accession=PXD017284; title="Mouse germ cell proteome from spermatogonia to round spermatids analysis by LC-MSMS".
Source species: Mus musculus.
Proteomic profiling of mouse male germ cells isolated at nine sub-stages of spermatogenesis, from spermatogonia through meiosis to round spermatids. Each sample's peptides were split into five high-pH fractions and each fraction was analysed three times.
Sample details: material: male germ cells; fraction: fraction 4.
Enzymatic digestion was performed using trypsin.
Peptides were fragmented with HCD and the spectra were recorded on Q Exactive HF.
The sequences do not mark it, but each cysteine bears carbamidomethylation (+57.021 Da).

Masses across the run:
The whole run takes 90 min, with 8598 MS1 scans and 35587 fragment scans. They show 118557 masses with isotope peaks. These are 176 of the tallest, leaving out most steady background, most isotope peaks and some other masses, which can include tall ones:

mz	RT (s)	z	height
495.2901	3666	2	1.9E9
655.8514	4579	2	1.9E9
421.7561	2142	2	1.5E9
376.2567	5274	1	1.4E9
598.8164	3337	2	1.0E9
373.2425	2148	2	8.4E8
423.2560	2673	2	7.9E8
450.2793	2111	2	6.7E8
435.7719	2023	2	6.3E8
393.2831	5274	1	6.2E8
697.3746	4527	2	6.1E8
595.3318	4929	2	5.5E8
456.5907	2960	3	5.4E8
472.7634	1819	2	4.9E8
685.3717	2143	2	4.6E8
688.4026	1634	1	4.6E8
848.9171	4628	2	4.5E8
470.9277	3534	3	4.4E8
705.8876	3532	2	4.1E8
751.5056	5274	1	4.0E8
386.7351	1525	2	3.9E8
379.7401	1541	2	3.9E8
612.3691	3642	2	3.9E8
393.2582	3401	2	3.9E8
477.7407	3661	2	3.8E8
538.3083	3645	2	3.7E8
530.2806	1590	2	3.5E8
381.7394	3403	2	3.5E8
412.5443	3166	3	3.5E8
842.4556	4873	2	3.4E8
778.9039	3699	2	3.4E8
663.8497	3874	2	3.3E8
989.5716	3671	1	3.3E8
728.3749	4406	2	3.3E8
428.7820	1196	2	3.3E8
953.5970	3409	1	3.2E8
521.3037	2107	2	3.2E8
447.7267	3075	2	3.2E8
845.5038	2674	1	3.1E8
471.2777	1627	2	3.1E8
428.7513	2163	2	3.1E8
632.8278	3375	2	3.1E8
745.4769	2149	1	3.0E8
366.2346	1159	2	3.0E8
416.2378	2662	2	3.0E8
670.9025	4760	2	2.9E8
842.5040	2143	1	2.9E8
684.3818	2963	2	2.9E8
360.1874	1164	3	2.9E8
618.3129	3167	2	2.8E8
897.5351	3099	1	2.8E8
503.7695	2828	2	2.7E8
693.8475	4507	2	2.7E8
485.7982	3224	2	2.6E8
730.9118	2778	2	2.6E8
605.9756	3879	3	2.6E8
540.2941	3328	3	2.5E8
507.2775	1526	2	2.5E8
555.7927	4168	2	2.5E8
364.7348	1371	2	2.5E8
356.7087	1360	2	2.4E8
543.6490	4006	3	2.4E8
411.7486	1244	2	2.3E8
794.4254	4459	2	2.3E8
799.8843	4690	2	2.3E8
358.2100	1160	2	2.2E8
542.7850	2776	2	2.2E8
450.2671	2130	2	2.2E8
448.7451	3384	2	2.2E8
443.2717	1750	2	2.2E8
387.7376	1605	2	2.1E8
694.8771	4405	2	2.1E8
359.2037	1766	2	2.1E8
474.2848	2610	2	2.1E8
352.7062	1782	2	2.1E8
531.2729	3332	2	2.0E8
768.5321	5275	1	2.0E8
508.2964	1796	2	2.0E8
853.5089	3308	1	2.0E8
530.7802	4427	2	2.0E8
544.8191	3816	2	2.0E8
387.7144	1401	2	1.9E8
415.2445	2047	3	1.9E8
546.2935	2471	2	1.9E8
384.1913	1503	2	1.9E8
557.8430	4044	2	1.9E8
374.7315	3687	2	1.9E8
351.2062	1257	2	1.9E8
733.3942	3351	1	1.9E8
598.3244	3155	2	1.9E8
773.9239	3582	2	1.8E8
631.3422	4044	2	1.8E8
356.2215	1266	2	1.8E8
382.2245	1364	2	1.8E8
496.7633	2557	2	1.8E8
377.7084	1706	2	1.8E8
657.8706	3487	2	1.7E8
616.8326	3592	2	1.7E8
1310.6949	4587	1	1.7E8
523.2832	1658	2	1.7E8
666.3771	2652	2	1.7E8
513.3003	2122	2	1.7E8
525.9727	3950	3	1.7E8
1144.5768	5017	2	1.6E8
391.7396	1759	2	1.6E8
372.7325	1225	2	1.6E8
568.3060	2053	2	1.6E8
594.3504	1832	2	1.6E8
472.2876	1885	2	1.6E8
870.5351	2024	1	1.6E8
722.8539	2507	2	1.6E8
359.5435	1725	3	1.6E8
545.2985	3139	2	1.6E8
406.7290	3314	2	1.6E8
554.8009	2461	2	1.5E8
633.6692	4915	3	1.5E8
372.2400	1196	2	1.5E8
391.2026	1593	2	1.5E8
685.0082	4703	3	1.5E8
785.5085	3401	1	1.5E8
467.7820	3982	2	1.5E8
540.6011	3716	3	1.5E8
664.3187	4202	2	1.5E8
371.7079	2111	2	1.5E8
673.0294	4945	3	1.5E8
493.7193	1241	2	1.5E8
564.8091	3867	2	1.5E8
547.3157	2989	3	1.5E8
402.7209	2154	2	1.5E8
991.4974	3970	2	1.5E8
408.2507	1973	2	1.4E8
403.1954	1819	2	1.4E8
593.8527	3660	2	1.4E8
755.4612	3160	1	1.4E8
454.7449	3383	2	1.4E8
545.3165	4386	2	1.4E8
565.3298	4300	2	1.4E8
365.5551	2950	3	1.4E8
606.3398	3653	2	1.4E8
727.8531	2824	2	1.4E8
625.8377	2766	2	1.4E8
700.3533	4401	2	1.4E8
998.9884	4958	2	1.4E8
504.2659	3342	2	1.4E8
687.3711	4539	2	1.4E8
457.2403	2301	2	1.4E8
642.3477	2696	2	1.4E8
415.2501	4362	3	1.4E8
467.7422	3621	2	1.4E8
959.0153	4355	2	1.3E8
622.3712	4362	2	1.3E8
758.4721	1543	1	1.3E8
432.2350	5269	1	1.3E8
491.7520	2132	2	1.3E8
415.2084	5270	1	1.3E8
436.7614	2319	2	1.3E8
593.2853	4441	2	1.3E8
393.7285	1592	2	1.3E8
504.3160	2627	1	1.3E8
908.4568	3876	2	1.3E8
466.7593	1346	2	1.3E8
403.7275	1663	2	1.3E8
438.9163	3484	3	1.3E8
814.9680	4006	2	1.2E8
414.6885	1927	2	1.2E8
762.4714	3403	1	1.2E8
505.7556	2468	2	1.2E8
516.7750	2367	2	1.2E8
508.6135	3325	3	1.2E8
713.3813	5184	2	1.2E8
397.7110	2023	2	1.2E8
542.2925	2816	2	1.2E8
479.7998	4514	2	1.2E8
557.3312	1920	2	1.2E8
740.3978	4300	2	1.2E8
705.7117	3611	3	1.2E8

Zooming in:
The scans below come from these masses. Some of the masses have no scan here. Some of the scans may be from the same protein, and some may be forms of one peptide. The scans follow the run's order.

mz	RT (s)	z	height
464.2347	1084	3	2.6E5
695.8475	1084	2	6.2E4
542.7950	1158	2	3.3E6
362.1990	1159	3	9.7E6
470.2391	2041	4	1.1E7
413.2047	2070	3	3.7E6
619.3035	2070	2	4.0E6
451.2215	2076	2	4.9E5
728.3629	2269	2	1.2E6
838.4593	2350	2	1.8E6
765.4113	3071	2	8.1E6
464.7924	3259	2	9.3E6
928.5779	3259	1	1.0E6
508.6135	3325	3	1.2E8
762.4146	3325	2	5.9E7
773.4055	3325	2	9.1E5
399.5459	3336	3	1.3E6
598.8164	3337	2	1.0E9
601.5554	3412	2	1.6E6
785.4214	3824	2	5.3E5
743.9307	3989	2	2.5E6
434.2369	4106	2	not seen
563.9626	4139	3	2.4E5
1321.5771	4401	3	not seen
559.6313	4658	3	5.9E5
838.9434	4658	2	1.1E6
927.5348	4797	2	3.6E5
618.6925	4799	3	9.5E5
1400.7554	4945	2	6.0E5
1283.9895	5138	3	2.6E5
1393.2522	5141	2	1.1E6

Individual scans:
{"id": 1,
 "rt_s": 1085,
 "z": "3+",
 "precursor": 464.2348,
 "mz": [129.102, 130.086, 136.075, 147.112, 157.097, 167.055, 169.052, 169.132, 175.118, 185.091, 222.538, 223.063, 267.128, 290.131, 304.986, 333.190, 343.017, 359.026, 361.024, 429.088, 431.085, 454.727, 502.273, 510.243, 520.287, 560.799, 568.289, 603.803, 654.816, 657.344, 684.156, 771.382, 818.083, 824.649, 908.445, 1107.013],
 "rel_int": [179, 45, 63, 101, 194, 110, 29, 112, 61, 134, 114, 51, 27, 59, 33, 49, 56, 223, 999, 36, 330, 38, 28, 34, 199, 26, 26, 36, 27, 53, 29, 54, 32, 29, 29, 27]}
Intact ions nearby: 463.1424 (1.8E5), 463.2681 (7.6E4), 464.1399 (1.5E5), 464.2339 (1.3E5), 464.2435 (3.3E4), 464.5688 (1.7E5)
Interpreted peaks: a2 = 157.10 | y1 = 175.12 | b2 = 185.09 | y7²⁺ = 454.73 | y4-H2O = 502.27 | y8-NH3²⁺ = 510.24 | y4 = 520.29 | y10²⁺ = 603.80 | y5 = 657.34 | y6 = 771.38 | y7 = 908.45
Peptide: SPVAQHNHPTFR (very high)

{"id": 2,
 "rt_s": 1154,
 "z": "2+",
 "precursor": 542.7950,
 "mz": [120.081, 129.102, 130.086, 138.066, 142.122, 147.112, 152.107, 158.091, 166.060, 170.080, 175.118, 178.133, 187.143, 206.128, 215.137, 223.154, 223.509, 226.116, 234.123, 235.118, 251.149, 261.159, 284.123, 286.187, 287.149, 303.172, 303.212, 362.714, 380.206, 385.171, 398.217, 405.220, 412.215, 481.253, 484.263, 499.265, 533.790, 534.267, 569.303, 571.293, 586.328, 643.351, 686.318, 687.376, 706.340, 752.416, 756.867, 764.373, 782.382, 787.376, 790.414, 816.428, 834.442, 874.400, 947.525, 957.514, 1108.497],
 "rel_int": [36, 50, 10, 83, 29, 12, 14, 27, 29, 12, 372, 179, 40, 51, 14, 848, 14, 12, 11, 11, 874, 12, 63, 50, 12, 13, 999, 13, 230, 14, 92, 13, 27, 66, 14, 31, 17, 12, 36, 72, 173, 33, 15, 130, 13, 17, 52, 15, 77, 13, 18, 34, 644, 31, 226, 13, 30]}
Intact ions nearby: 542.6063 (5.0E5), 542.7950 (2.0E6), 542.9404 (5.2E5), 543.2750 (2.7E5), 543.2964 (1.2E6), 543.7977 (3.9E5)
Interpreted peaks: F immonium = 120.08 | y1-NH3 = 158.09 | y1 = 175.12 | a2 = 223.15 | b2 = 251.15 | LF internal = 261.16 | PAD internal = 284.12 | y2-NH3 = 286.19 | y2 = 303.21 | b3-H2O = 380.21 | TPAD internal = 385.17 | b3 = 398.22 | PADK internal = 412.22 | b4-H2O = 481.25 | b4 = 499.27 | precursor-H2O²⁺ = 533.79 | y5-NH3 = 569.30 | y5 = 586.33 | y6 = 687.38 | b7-H2O = 764.37 | b7 = 782.38 | y7-H2O = 816.43 | y7 = 834.44 | y8 = 947.53
Peptide: HLFTPADKR (very high)

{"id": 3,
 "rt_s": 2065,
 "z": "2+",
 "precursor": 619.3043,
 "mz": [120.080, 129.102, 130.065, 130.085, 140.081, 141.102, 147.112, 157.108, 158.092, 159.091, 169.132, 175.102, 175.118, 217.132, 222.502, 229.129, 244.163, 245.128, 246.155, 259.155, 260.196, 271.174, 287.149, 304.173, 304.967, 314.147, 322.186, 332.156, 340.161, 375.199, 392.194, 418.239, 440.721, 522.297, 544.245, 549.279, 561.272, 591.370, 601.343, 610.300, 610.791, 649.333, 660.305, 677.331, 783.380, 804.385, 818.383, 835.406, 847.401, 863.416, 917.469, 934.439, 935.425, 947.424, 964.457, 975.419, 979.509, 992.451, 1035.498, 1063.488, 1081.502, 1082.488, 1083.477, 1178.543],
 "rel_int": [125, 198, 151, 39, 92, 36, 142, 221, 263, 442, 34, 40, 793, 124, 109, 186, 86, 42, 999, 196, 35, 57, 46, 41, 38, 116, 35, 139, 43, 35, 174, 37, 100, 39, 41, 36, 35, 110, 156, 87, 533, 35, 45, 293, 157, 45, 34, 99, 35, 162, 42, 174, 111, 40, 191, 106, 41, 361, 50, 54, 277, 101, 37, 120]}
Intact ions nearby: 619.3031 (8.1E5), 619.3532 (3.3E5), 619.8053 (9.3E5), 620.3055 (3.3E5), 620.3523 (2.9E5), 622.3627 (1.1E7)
Interpreted peaks: F immonium = 120.08 | y1-H2O = 157.11 | y1-NH3 = 158.09 | W immonium = 159.09 | y1 = 175.12 | y2-NH3 = 229.13 | y2 = 246.16 | b2-NH3 = 287.15 | b2 = 304.17 | y3 = 375.20 | y4-NH3 = 544.25 | b5 = 549.28 | y4 = 561.27 | precursor-H2O²⁺ = 610.30 | precursor-NH3²⁺ = 610.79 | b6-NH3 = 660.31 | b6 = 677.33 | y7 = 847.40 | b7 = 863.42 | y8 = 934.44 | a8 = 964.46 | b8-NH3 = 975.42 | b8 = 992.45 | a9 = 1035.50 | b9 = 1063.49 | y9 = 1081.50
Peptide: RFSASQWEAR (very high)

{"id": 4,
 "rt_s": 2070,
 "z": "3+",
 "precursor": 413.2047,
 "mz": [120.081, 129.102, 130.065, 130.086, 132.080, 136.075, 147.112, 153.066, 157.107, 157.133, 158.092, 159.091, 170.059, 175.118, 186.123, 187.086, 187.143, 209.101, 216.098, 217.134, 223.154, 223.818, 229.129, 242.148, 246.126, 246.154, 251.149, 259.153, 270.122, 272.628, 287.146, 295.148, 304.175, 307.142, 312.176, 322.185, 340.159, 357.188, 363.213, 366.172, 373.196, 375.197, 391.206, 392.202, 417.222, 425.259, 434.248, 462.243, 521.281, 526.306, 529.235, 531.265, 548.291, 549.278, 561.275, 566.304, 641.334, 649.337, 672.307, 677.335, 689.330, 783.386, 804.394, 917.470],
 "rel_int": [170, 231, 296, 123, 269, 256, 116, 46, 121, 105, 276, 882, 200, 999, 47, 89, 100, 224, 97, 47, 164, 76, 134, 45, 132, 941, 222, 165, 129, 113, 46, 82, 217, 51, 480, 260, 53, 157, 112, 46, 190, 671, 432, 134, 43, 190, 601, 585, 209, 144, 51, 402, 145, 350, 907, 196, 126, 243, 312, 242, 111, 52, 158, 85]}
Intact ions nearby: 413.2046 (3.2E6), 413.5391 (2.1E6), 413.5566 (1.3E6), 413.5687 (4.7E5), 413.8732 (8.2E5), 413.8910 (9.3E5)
Same neutral mass as scan 3, at another charge and at about the same time. Shared peaks include that scan's b2, b5, b6, y1, y2, y3 and y4.
Interpreted peaks: F immonium = 120.08 | y1-H2O = 157.11 | y1-NH3 = 158.09 | W immonium = 159.09 | y1 = 175.12 | SQ internal = 216.10 | y2-NH3 = 229.13 | y2 = 246.15 | y4-NH3²⁺ = 272.63 | b2-NH3 = 287.15 | b2 = 304.18 | y3-H2O = 357.19 | a3 = 363.21 | b3-H2O = 373.20 | y3 = 375.20 | b3 = 391.21 | a4 = 434.25 | b4 = 462.24 | a5 = 521.28 | b5-H2O = 531.27 | b5 = 549.28 | y4 = 561.28 | a6 = 649.34 | y5-NH3 = 672.31 | b6 = 677.34 | y5 = 689.33
Peptide: RFSASQWEAR (very high)
Further peaks fit a co-eluting peptide: LAHLYDTLHR/3 at m/z 413.56, with y2 = 312.18 | b3 = 322.19 | y3 = 425.26 | y4 = 526.31 | y5 = 641.33 | y6 = 804.39

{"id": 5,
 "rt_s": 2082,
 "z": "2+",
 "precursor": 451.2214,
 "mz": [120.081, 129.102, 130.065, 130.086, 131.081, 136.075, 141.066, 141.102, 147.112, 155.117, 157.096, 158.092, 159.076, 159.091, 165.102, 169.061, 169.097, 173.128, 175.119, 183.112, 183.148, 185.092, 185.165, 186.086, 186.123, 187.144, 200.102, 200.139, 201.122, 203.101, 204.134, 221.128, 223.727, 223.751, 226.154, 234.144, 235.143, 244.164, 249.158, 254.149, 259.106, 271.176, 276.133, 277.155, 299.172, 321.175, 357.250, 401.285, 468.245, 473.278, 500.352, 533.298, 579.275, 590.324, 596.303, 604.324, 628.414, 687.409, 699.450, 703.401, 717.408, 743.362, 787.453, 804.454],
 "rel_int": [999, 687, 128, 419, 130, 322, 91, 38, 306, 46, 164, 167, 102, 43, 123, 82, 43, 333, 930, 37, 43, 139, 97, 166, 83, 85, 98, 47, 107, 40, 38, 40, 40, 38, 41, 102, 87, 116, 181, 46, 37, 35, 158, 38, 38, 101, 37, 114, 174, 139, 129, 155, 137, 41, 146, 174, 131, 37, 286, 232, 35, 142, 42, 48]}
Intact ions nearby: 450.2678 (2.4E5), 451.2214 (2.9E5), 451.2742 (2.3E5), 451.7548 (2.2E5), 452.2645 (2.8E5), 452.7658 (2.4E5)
Interpreted peaks: F immonium = 120.08 | y1-H2O = 129.10 | y1-NH3 = 130.09 | a2 = 131.08 | b2-H2O = 141.07 | y1 = 147.11 | b2 = 159.08 | y2 = 234.14 | y3 = 321.18 | y4 = 468.25 | y5-NH3 = 579.28 | y5 = 596.30
Peptide: GTFQFSSK (very high)
Further peaks fit a co-eluting peptide: ANLMAQVR/2 at m/z 451.74, with y1 = 175.12 | b2 = 186.09 | b3 = 299.17 | y4 = 473.28 | y5 = 604.32 | y6 = 717.41

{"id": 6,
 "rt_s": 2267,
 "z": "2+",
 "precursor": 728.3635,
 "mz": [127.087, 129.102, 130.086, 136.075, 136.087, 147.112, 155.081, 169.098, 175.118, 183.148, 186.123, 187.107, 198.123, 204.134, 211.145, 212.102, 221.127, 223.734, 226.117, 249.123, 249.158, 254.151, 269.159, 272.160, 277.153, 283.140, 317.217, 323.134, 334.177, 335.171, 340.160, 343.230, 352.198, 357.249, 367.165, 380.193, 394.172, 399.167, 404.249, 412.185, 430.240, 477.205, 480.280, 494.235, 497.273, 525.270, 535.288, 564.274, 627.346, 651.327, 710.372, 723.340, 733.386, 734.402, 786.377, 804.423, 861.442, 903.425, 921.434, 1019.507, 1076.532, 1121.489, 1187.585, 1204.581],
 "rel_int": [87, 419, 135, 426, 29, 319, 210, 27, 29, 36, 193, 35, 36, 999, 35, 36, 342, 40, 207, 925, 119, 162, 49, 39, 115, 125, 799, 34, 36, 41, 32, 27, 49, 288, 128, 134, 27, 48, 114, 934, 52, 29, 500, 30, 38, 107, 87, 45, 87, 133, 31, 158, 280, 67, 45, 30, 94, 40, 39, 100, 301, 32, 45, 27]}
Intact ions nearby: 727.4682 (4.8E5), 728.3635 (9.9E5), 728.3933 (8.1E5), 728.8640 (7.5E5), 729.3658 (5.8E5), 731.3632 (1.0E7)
Interpreted peaks: a2 = 127.09 | y1-H2O = 129.10 | y1-NH3 = 130.09 | y1 = 147.11 | b2 = 155.08 | AP internal = 169.10 | y2-H2O = 186.12 | y2-NH3 = 187.11 | PQ-CO internal = 198.12 | y2 = 204.13 | PQ internal = 226.12 | GPQ internal = 283.14 | y3 = 317.22 | GPQG internal = 340.16 | a4 = 352.20 | b4 = 380.19 | y4 = 404.25 | b6-NH3 = 477.21 | b6 = 494.24 | y5 = 535.29 | y14²⁺ = 651.33 | b9 = 723.34 | y7 = 733.39 | y8 = 804.42 | y9 = 861.44 | b11-H2O = 903.43 | b11 = 921.43 | y11 = 1019.51 | y12 = 1076.53 | b13-H2O = 1121.49 | y13-NH3 = 1187.59 | y13 = 1204.58
Peptide: PGPQGGTGAPTMSLGK (very high)

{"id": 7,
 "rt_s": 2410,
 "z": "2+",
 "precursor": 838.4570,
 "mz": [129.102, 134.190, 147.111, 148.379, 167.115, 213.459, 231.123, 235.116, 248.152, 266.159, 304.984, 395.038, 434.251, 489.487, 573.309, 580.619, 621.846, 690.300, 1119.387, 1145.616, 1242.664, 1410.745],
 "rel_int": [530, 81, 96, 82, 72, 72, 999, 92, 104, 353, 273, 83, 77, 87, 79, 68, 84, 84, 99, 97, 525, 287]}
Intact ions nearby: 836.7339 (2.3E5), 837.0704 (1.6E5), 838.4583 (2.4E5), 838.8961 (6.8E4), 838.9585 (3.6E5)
Interpreted peaks: y1-H2O = 129.10 | y1 = 147.11 | b2-H2O = 248.15 | b2 = 266.16 | b4 = 434.25 | y10²⁺ = 573.31 | y11²⁺ = 621.85 | PSNYDI internal = 690.30 | y10 = 1145.62 | y11 = 1242.66 | y13 = 1410.75
Peptide: KHPAPPPSNYDILVK (high)

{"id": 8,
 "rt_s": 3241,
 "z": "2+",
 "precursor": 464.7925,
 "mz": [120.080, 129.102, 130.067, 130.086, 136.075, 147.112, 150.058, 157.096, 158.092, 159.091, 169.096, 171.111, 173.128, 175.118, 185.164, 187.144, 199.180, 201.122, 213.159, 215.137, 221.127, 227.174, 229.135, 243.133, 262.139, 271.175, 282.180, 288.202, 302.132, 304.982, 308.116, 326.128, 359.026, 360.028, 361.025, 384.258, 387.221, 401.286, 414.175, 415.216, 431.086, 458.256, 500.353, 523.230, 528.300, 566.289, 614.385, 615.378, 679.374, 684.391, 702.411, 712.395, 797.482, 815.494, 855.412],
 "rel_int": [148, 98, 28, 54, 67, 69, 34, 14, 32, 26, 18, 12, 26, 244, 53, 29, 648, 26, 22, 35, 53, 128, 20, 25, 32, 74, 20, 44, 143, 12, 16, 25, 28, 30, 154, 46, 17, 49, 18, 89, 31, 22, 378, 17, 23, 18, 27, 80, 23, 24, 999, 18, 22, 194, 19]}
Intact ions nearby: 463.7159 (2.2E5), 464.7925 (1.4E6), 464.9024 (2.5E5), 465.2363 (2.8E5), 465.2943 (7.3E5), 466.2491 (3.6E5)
Interpreted peaks: y1-NH3 = 158.09 | IS-CO internal = 173.13 | y1 = 175.12 | VL-CO internal = 185.16 | a2 = 199.18 | IS internal = 201.12 | VL internal = 213.16 | b2 = 227.17 | y2-NH3 = 271.18 | y2 = 288.20 | SDV internal = 302.13 | y3-NH3 = 384.26 | y3 = 401.29 | ISDV internal = 415.22 | y4 = 500.35 | b5 = 528.30 | y5 = 615.38 | y6 = 702.41 | y7-H2O = 797.48 | y7 = 815.49
Peptide: IISDVLIR (very high)

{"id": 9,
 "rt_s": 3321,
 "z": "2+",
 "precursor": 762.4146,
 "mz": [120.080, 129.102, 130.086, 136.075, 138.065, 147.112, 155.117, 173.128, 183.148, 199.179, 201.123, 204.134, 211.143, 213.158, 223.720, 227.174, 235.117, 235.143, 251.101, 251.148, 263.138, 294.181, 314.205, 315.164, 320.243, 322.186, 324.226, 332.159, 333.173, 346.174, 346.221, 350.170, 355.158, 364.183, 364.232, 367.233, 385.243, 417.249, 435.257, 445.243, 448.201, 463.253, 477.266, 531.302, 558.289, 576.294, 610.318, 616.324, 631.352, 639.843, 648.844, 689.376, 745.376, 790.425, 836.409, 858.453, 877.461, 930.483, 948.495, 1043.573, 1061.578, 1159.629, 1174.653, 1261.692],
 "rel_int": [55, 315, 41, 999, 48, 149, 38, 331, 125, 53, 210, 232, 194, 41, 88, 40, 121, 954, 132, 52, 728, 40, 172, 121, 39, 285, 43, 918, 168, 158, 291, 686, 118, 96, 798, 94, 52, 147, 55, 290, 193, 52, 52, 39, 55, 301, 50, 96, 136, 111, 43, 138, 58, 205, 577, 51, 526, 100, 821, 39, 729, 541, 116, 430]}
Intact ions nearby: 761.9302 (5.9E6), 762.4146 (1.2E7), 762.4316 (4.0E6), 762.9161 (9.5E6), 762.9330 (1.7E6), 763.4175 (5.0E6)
Interpreted peaks: y1-H2O = 129.10 | y1-NH3 = 130.09 | Y immonium = 136.08 | y1 = 147.11 | SI-CO internal = 173.13 | SI internal = 201.12 | y2 = 204.13 | a2 = 235.14 | YS internal = 251.10 | b2 = 263.14 | SIL internal = 314.21 | y3-H2O = 315.16 | b3-H2O = 332.16 | y3 = 333.17 | YSI-H2O internal = 346.17 | b3 = 350.17 | YSI internal = 364.18 | SILA internal = 385.24 | a4 = 435.26 | b4-H2O = 445.24 | y4 = 448.20 | b4 = 463.25 | YSIL internal = 477.27 | y5-H2O = 558.29 | y5 = 576.29 | y12²⁺ = 631.35 | y6 = 689.38 | y7 = 790.43 | y8 = 877.46 | y9-H2O = 930.48 | y9 = 948.50 | y10-H2O = 1043.57 | y10 = 1061.58 | y11 = 1174.65 | y12 = 1261.69
Peptide: VYSILASTLKDEGK (very high)
Further peaks fit a co-eluting peptide: LLHPIIPEQSTFK/2 at m/z 761.93, with b2 = 227.17 | y2 = 294.18 | b3 = 364.23 | y5 = 610.32 | y7 = 836.41 | y10 = 1159.63

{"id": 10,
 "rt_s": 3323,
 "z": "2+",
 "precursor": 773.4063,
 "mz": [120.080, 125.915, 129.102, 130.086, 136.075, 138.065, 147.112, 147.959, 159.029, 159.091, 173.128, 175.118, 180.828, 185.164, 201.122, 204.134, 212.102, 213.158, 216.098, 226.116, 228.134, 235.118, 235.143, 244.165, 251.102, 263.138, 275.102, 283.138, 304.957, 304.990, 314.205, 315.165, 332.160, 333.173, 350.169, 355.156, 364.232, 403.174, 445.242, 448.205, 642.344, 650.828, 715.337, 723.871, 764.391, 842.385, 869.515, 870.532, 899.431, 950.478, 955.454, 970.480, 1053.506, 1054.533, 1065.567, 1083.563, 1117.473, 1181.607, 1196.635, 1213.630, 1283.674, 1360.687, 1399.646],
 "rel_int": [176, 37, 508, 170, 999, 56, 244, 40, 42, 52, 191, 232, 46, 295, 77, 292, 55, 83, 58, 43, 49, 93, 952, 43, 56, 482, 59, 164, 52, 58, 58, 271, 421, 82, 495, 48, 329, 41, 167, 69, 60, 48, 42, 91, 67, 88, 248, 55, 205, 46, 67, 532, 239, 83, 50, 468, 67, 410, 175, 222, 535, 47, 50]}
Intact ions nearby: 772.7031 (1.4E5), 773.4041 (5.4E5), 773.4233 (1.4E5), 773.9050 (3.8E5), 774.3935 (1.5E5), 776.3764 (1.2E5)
Compared with scan 9, the neutral mass is about 21.98 Da heavier. The peaks in common include that scan's b2, b3, y1, y2 and y3. Moved by the same mass: scan 9's y8 to 899.43, y9 to 970.48, y10 to 1083.56, y11 to 1196.64, y12 to 1283.67.
Interpreted peaks: y1-H2O = 129.10 | y1-NH3 = 130.09 | Y immonium = 136.08 | y1 = 147.11 | SI-CO internal = 173.13 | SI internal = 201.12 | y2 = 204.13 | a2 = 235.14 | YS internal = 251.10 | b2 = 263.14 | SIL internal = 314.21 | y3-H2O = 315.17 | b3-H2O = 332.16 | y3 = 333.17 | b3 = 350.17 | b4-H2O = 445.24 | y12²⁺ = 642.34 | y13²⁺ = 723.87 | precursor-H2O²⁺ = 764.39 | y8 = 899.43 | y9 = 970.48 | y10-H2O = 1065.57 | y10 = 1083.56 | y11 = 1196.64 | b11 = 1213.63 | y12 = 1283.67
Peptide: VYSILASTLKDEGK + a sodium ion in place of a proton (+21.982 Da) (site open) (high)

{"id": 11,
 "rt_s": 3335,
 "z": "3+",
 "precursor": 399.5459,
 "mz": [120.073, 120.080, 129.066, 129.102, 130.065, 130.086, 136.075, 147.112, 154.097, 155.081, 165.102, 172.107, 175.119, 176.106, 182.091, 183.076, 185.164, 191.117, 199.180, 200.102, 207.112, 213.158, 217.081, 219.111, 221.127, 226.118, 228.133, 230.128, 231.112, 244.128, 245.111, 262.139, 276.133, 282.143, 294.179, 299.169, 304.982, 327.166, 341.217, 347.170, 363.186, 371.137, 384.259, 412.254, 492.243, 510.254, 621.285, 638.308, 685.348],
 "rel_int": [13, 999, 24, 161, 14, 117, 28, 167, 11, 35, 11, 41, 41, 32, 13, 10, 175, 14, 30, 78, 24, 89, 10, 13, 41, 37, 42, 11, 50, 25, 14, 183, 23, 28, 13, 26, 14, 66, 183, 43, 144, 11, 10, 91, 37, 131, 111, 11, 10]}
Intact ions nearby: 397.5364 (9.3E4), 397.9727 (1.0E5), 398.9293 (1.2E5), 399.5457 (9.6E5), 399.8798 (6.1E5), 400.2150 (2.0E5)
Interpreted peaks: F immonium = 120.08 | y1-H2O = 129.10 | y1-NH3 = 130.09 | y1 = 147.11 | QA-CO internal = 172.11 | a2 = 185.16 | AF-CO internal = 191.12 | QA internal = 200.10 | b2 = 213.16 | TD internal = 217.08 | AF internal = 219.11 | VQ internal = 228.13 | y2-H2O = 244.13 | y2-NH3 = 245.11 | y2 = 262.14 | FQ internal = 276.13 | VQA internal = 299.17 | b3 = 341.22 | QAF internal = 347.17 | y3 = 363.19 | a4 = 384.26 | b4 = 412.25 | y4-H2O = 492.24 | y4 = 510.25 | y5-NH3 = 621.29 | y5 = 638.31
Peptide: LVQAFQFTDK (very high)

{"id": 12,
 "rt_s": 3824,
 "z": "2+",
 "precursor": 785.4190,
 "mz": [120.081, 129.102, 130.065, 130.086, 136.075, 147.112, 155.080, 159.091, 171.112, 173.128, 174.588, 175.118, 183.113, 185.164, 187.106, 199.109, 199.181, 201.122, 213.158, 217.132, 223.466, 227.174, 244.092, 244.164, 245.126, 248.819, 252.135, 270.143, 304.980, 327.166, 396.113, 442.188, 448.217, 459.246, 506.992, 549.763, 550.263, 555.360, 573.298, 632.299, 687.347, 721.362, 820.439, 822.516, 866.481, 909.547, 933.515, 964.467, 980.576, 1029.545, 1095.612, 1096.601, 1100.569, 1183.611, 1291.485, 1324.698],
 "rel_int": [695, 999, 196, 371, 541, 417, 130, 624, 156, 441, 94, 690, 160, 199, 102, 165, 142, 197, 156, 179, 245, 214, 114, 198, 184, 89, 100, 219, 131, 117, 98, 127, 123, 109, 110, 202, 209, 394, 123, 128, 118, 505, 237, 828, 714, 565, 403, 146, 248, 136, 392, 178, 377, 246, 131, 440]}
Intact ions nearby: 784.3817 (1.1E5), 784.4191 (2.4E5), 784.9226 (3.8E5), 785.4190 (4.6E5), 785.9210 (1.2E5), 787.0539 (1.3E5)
Interpreted peaks: F immonium = 120.08 | y1 = 175.12 | a2 = 217.13 | b2 = 245.13 | PTQ internal = 327.17 | PTQD internal = 442.19 | y5 = 555.36 | y8 = 822.52 | y9 = 909.55 | y10 = 980.58 | y11 = 1095.61 | y13 = 1324.70
Peptide: FPTQDASPVAPLGLR isolated at M+1 (high)

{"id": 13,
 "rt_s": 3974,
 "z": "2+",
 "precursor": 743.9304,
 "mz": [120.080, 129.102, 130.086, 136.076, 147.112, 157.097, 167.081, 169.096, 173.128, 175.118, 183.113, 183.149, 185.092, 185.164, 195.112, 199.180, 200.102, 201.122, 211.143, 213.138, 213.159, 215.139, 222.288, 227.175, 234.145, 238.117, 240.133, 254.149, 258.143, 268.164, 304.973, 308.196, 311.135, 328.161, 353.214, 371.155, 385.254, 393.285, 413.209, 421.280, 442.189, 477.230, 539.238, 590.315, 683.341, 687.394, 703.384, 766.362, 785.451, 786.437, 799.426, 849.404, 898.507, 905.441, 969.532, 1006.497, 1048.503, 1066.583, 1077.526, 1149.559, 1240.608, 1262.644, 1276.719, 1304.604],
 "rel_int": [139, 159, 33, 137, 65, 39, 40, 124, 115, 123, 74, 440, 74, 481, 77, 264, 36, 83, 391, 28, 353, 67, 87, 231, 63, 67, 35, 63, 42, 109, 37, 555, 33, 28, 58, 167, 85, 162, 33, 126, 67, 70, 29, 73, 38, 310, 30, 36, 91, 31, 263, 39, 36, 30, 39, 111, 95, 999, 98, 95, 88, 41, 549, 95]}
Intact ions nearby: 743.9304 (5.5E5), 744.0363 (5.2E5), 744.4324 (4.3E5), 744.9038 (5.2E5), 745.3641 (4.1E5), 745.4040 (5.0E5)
Interpreted peaks: PA internal = 169.10 | y1 = 175.12 | a2 = 183.15 | PP internal = 195.11 | b2 = 211.14 | PAV internal = 268.16 | b3 = 308.20 | y3 = 385.25 | a4 = 393.29 | b4 = 421.28 | y13²⁺ = 687.39 | y7 = 799.43 | y9 = 969.53 | y10 = 1066.58 | y12 = 1276.72
Peptide: LPPIPAVPTSEPLR (very high)

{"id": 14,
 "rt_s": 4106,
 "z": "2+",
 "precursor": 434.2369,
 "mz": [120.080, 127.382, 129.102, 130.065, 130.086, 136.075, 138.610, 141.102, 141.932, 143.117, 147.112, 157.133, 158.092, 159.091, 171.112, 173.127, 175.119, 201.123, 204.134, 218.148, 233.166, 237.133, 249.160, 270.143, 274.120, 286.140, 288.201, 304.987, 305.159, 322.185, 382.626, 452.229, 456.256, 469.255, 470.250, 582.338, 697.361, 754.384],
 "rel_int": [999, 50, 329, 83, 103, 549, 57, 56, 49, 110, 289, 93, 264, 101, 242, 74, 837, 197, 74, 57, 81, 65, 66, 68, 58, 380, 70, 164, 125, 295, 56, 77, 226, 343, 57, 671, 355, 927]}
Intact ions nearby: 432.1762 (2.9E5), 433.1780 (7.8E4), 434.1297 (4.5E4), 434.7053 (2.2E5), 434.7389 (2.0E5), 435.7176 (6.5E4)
Interpreted peaks: F immonium = 120.08 | a2 = 143.12 | y1-NH3 = 158.09 | b2 = 171.11 | y1 = 175.12 | b3 = 286.14 | y2-NH3 = 305.16 | y2 = 322.19 | y3-NH3 = 452.23 | y3 = 469.26 | y4 = 582.34 | y5 = 697.36 | y6 = 754.38
Peptide: LGDLFFR (very high)

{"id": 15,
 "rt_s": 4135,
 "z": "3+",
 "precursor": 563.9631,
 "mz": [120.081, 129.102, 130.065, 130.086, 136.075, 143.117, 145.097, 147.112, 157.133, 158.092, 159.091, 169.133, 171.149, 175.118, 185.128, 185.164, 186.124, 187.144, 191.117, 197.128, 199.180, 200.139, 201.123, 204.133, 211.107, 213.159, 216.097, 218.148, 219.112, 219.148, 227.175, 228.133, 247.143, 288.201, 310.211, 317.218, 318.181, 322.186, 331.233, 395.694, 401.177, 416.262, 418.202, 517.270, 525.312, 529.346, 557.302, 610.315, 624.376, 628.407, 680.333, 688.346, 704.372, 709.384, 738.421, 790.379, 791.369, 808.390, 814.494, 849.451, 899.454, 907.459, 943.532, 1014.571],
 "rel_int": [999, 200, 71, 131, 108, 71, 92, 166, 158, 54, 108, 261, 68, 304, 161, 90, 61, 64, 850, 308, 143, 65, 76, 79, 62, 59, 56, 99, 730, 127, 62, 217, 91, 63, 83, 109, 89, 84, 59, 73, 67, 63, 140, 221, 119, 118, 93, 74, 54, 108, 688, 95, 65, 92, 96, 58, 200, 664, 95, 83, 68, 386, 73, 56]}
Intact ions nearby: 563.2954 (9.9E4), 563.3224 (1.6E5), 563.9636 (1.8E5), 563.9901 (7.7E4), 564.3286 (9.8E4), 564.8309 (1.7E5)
Interpreted peaks: F immonium = 120.08 | y1-NH3 = 158.09 | y1 = 175.12 | b3²⁺ = 186.12 | y3²⁺ = 219.11 | y2 = 322.19 | b5 = 557.30 | b6 = 688.35 | y6 = 704.37
Peptide: RLTADMISPPLGDFR isolated at M+1 (moderate)

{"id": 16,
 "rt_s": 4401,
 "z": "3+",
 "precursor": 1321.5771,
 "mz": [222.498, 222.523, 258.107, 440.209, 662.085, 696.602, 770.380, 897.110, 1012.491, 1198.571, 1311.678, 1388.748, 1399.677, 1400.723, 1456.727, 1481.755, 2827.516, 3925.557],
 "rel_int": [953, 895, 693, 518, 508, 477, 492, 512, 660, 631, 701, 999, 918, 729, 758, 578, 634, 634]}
Interpreted peaks: b3-H2O = 258.11 | y9 = 1012.49 | y10 = 1198.57 | y11 = 1311.68 | y13 = 1481.76
Peptide: SSTLSLCCGGSNTNSSSSSSSGNMEGLLWNQGQMHGLK isolated at M+2 (low)

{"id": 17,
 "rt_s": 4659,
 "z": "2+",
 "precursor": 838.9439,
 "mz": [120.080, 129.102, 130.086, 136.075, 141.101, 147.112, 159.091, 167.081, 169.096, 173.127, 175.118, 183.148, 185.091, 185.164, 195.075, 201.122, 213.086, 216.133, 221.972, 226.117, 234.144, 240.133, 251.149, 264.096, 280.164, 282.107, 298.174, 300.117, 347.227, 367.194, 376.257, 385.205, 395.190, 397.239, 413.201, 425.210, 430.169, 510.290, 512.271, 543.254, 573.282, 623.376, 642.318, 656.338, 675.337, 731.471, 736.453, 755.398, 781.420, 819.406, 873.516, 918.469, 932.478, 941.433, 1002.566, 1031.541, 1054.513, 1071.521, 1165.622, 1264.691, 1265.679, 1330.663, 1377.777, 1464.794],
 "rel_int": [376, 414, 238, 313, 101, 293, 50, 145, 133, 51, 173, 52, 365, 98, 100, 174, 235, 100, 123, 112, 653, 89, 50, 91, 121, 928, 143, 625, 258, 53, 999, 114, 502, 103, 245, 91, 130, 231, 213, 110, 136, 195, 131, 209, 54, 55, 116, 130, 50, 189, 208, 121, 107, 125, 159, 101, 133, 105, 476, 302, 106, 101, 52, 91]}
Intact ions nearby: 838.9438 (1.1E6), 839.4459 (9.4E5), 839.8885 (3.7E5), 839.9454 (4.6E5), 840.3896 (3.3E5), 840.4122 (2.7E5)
Interpreted peaks: y1-H2O = 129.10 | y1-NH3 = 130.09 | Y immonium = 136.08 | y1 = 147.11 | SL-CO internal = 173.13 | a2 = 185.09 | b2-H2O = 195.08 | SL internal = 201.12 | b2 = 213.09 | y2-H2O = 216.13 | y2 = 234.14 | HL internal = 251.15 | PSL-H2O internal = 280.16 | b3-H2O = 282.11 | PSL internal = 298.17 | b3 = 300.12 | y3 = 347.23 | a4 = 385.21 | b4-H2O = 395.19 | b4 = 413.20 | YEH internal = 430.17 | y4 = 510.29 | b5 = 512.27 | YEHL internal = 543.25 | y5 = 623.38 | b6 = 675.34 | y6 = 736.45 | y7 = 873.52 | b8 = 941.43 | y8 = 1002.57 | b9 = 1054.51 | y9 = 1165.62 | y10 = 1264.69 | b11 = 1330.66 | y11 = 1377.78 | y12 = 1464.79
Peptide: DPSLVYEHLLYLSK (very high)

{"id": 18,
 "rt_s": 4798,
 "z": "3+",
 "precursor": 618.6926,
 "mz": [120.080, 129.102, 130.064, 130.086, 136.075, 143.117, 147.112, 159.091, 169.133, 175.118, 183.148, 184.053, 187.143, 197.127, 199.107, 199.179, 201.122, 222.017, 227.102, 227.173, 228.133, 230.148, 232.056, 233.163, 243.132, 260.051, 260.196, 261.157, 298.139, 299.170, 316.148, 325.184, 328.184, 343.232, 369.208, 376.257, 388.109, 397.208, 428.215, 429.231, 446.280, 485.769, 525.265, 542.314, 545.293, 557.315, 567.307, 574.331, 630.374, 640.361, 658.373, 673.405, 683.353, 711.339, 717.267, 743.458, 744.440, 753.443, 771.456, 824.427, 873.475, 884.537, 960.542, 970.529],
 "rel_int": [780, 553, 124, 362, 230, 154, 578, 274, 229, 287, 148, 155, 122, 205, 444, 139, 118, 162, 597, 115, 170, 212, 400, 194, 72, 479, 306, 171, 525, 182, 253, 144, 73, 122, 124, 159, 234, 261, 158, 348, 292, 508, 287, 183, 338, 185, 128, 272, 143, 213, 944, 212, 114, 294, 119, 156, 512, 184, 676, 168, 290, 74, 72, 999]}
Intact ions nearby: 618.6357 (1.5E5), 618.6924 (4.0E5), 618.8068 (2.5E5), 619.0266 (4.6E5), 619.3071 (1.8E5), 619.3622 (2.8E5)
Interpreted peaks: y1-H2O = 129.10 | y1-NH3 = 130.09 | y1 = 147.11 | W immonium = 159.09 | PE-CO internal = 199.11 | LI-CO internal = 199.18 | PE internal = 227.10 | LI internal = 227.17 | VQ internal = 228.13 | b2 = 230.15 | y2 = 260.20 | PEA internal = 298.14 | AVQ internal = 299.17 | TDV internal = 316.15 | DVL internal = 328.18 | PEAV internal = 397.21 | b4-H2O = 428.22 | TDVL internal = 429.23 | y3 = 446.28 | y8²⁺ = 485.77 | PEAVQ internal = 525.27 | y9²⁺ = 542.31 | b5 = 545.29 | y4-NH3 = 557.32 | y4 = 574.33 | b6-H2O = 640.36 | b6 = 658.37 | y5 = 673.41 | PEAVQW internal = 711.34 | a7 = 743.46 | y6 = 744.44 | b7-H2O = 753.44 | b7 = 771.46 | y7 = 873.48 | b8 = 884.54 | y8 = 970.53
Peptide: TKTDVLILPEAVQWIK (very high)

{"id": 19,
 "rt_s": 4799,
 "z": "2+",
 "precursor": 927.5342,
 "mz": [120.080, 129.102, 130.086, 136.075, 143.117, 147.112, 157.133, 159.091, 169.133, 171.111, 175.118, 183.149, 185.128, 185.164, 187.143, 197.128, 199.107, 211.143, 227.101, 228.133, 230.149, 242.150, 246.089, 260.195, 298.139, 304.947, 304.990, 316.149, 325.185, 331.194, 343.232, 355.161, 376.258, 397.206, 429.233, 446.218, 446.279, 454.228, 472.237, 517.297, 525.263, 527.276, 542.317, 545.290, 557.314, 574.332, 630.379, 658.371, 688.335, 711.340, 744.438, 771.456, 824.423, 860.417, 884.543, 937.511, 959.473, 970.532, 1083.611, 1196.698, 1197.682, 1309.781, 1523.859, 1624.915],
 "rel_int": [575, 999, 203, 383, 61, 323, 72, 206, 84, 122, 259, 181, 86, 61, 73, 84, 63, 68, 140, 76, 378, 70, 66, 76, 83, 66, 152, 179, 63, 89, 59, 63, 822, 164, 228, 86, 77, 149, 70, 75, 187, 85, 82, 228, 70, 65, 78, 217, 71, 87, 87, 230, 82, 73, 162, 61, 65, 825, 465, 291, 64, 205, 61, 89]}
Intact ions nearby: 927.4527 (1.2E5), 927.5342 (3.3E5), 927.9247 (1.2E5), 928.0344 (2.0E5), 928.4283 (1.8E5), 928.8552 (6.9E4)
Same neutral mass as scan 18, in a different charge state and at about the same time. The peaks in common include scan 18's b8, y1, y2, y3, y4, y6, y8 and y9²⁺.
Interpreted peaks: y1-H2O = 129.10 | y1-NH3 = 130.09 | AV-CO internal = 143.12 | y1 = 147.11 | W immonium = 159.09 | AV internal = 171.11 | LP-CO internal = 183.15 | PE-CO internal = 199.11 | LP internal = 211.14 | PE internal = 227.10 | VQ internal = 228.13 | b2 = 230.15 | y2 = 260.20 | PEA internal = 298.14 | TDV internal = 316.15 | b3 = 331.19 | PEAV internal = 397.21 | TDVL internal = 429.23 | b4 = 446.22 | y3 = 446.28 | a5 = 517.30 | PEAVQ internal = 525.26 | b5-H2O = 527.28 | y9²⁺ = 542.32 | b5 = 545.29 | y4-NH3 = 557.31 | y4 = 574.33 | a6 = 630.38 | b6 = 658.37 | PEAVQW internal = 711.34 | y6 = 744.44 | b7 = 771.46 | b8 = 884.54 | y8 = 970.53 | y9 = 1083.61 | y10 = 1196.70 | y11 = 1309.78 | y13 = 1523.86 | y14 = 1624.92
Peptide: TKTDVLILPEAVQWIK (very high)

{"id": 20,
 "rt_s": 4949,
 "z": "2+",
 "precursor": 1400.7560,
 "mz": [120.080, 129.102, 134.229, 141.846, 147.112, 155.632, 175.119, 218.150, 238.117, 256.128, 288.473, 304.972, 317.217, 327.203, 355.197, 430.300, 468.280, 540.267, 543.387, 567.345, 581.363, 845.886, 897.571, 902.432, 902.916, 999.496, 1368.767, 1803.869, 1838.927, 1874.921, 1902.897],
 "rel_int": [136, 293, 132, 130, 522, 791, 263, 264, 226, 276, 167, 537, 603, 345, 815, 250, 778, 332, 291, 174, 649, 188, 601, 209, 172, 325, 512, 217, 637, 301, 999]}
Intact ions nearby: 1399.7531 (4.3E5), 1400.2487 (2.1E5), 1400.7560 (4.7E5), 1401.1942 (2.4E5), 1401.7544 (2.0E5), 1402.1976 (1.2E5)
Interpreted peaks: F immonium = 120.08 | y1-H2O = 129.10 | y1 = 147.11 | y2 = 218.15 | PSA-H2O internal = 238.12 | PSA internal = 256.13 | y3 = 317.22 | VPSA internal = 355.20 | y4 = 430.30 | PSAVL internal = 468.28 | y5 = 543.39 | PSAVLI internal = 581.36 | b15²⁺ = 845.89 | y9 = 897.57 | b16²⁺ = 902.43 | b16 = 1803.87 | b17-CH4SO = 1838.93 | a17 = 1874.92 | b17 = 1902.90
Peptide: AFSEADM(ox)ERPLQELGLVPSAVLIVAK isolated at M+1 (high)

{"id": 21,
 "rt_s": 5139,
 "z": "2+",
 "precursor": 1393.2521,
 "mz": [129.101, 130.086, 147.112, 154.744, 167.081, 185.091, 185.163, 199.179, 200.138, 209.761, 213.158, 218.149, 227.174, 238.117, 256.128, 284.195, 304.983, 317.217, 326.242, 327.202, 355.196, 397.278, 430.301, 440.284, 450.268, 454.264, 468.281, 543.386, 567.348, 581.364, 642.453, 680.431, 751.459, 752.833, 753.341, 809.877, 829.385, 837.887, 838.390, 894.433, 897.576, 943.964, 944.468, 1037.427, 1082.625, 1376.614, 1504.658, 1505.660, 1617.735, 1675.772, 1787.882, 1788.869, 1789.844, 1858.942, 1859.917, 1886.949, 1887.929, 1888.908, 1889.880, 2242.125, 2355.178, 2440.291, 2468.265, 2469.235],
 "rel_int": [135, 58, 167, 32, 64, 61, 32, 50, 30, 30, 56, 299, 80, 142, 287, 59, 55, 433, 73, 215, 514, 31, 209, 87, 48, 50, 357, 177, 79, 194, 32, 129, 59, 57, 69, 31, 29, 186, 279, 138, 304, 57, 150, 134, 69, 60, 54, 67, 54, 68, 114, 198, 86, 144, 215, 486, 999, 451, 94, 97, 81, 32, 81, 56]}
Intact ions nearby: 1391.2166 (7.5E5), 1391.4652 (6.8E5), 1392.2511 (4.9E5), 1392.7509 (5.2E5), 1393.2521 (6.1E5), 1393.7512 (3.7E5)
Interpreted peaks: y1-H2O = 129.10 | y1-NH3 = 130.09 | y1 = 147.11 | PS-H2O internal = 167.08 | PS internal = 185.09 | LV-CO internal = 185.16 | LI-CO internal = 199.18 | y2-H2O = 200.14 | LV internal = 213.16 | y2 = 218.15 | LI internal = 227.17 | PSA-H2O internal = 238.12 | PSA internal = 256.13 | LGL internal = 284.20 | y3 = 317.22 | VLI internal = 326.24 | VPSA internal = 355.20 | AVLI internal = 397.28 | y4 = 430.30 | PSAVL internal = 468.28 | y5 = 543.39 | PSAVLI internal = 581.36 | y6 = 642.45 | b13²⁺ = 753.34 | b14²⁺ = 809.88 | b15-H2O²⁺ = 829.39 | b15²⁺ = 838.39 | y9 = 897.58 | b17²⁺ = 944.47 | b9 = 1037.43 | y20²⁺ = 1082.63 | b12 = 1376.61 | b13 = 1505.66 | b15 = 1675.77 | b16 = 1788.87 | a17 = 1859.92 | b17 = 1887.93 | b21 = 2242.13 | b22 = 2355.18 | a23 = 2440.29 | b23 = 2468.27
Peptide: AFSEADMERPLQ(deam)ELGLVPSAVLIVAK isolated at M+1 (high)

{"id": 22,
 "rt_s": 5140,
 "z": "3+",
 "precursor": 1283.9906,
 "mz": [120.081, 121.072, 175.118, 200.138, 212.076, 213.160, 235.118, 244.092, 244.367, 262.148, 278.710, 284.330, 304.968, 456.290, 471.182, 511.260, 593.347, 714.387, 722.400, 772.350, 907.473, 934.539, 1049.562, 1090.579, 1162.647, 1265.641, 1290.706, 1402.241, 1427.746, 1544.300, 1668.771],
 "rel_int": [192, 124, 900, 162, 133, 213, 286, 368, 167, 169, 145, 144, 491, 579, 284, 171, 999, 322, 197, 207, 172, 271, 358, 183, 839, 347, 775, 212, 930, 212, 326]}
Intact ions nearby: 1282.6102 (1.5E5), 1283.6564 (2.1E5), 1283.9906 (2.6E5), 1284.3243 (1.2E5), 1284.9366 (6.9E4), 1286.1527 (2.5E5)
Interpreted peaks: y1 = 175.12 | VL internal = 213.16 | PH internal = 235.12 | b2 = 244.09 | y4 = 456.29 | b5-H2O = 471.18 | PHYL internal = 511.26 | y5 = 593.35 | y12²⁺ = 714.39 | y8 = 934.54 | y9 = 1049.56 | y19²⁺ = 1090.58 | y10 = 1162.65 | y11 = 1290.71 | y24²⁺ = 1402.24 | b14 = 1668.77
Peptide: DQASSLCPWPHYLLPDTNVLLHQIDVLEHPAIR isolated at M+2 (high)

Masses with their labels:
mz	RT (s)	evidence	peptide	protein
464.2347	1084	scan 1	SPVAQHNHPTFR	Tdrd1
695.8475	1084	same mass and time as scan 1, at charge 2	SPVAQHNHPTFR	Tdrd1
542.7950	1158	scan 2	HLFTPADKR	Dis3
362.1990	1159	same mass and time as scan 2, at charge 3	HLFTPADKR	Dis3
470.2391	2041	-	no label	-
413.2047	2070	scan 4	RFSASQWEAR	Las1l
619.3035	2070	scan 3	RFSASQWEAR	Las1l
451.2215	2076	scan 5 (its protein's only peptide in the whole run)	GTFQFSSK	Spi1 (rests on one peptide)
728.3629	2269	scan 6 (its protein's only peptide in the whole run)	PGPQGGTGAPTMSLGK	Cdc42ep1 (rests on one peptide)
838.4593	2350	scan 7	KHPAPPPSNYDILVK	Dis3
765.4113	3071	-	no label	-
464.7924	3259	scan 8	IISDVLIR	Tdrd1
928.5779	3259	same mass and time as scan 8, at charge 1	IISDVLIR	Tdrd1
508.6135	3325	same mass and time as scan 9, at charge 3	VYSILASTLKDEGK	Wdr1
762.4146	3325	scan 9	VYSILASTLKDEGK	Wdr1
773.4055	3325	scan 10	VYSILASTLKDEGK and a sodium ion in place of a proton (+21.982 Da), position not fixed by the fragments	Wdr1
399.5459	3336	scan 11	LVQAFQFTDK	Prdx1
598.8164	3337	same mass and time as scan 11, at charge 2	LVQAFQFTDK	Prdx1
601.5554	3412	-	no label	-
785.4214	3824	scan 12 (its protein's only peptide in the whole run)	FPTQDASPVAPLGLR isolated at M+1	Clspn (rests on one peptide)
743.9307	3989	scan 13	LPPIPAVPTSEPLR	Spag1
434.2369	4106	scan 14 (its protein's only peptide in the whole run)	LGDLFFR	Usp54 (rests on one peptide)
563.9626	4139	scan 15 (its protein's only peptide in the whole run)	RLTADMISPPLGDFR isolated at M+1 (uncertain)	Cdc42ep1, if the peptide is right (rests on one peptide)
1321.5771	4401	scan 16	SSTLSLCCGGSNTNSSSSSSSGNMEGLLWNQGQMHGLK isolated at M+2 (uncertain)	Las1l, if the peptide is right
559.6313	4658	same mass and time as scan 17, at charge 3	DPSLVYEHLLYLSK	Spag1
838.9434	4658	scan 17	DPSLVYEHLLYLSK	Spag1
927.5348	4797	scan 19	TKTDVLILPEAVQWIK	Erap1
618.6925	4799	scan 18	TKTDVLILPEAVQWIK	Erap1
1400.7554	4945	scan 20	AFSEADM(ox)ERPLQELGLVPSAVLIVAK isolated at M+1	Ubxn1
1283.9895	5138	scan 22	DQASSLCPWPHYLLPDTNVLLHQIDVLEHPAIR isolated at M+2	Dis3
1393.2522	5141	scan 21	AFSEADMERPLQ(deam)ELGLVPSAVLIVAK isolated at M+1	Ubxn1

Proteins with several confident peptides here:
- Scans 1 and 8: 2 peptides of Tudor domain-containing protein 1 (Tdrd1, Q99MV1). These scans cover residues 35-46 and 877-884 of its 1172 residues.
- Scans 2, 7 and 22: 3 peptides of Exosome complex exonuclease RRP44 (Dis3, Q9CSH3). These scans cover residues 54-86, 371-379 and 690-704 of its 958 residues.
- Scans 13 and 17: 2 peptides of Sperm-associated antigen 1 (Spag1, Q80ZX8). These scans cover residues 565-578 and 840-853 of its 901 residues.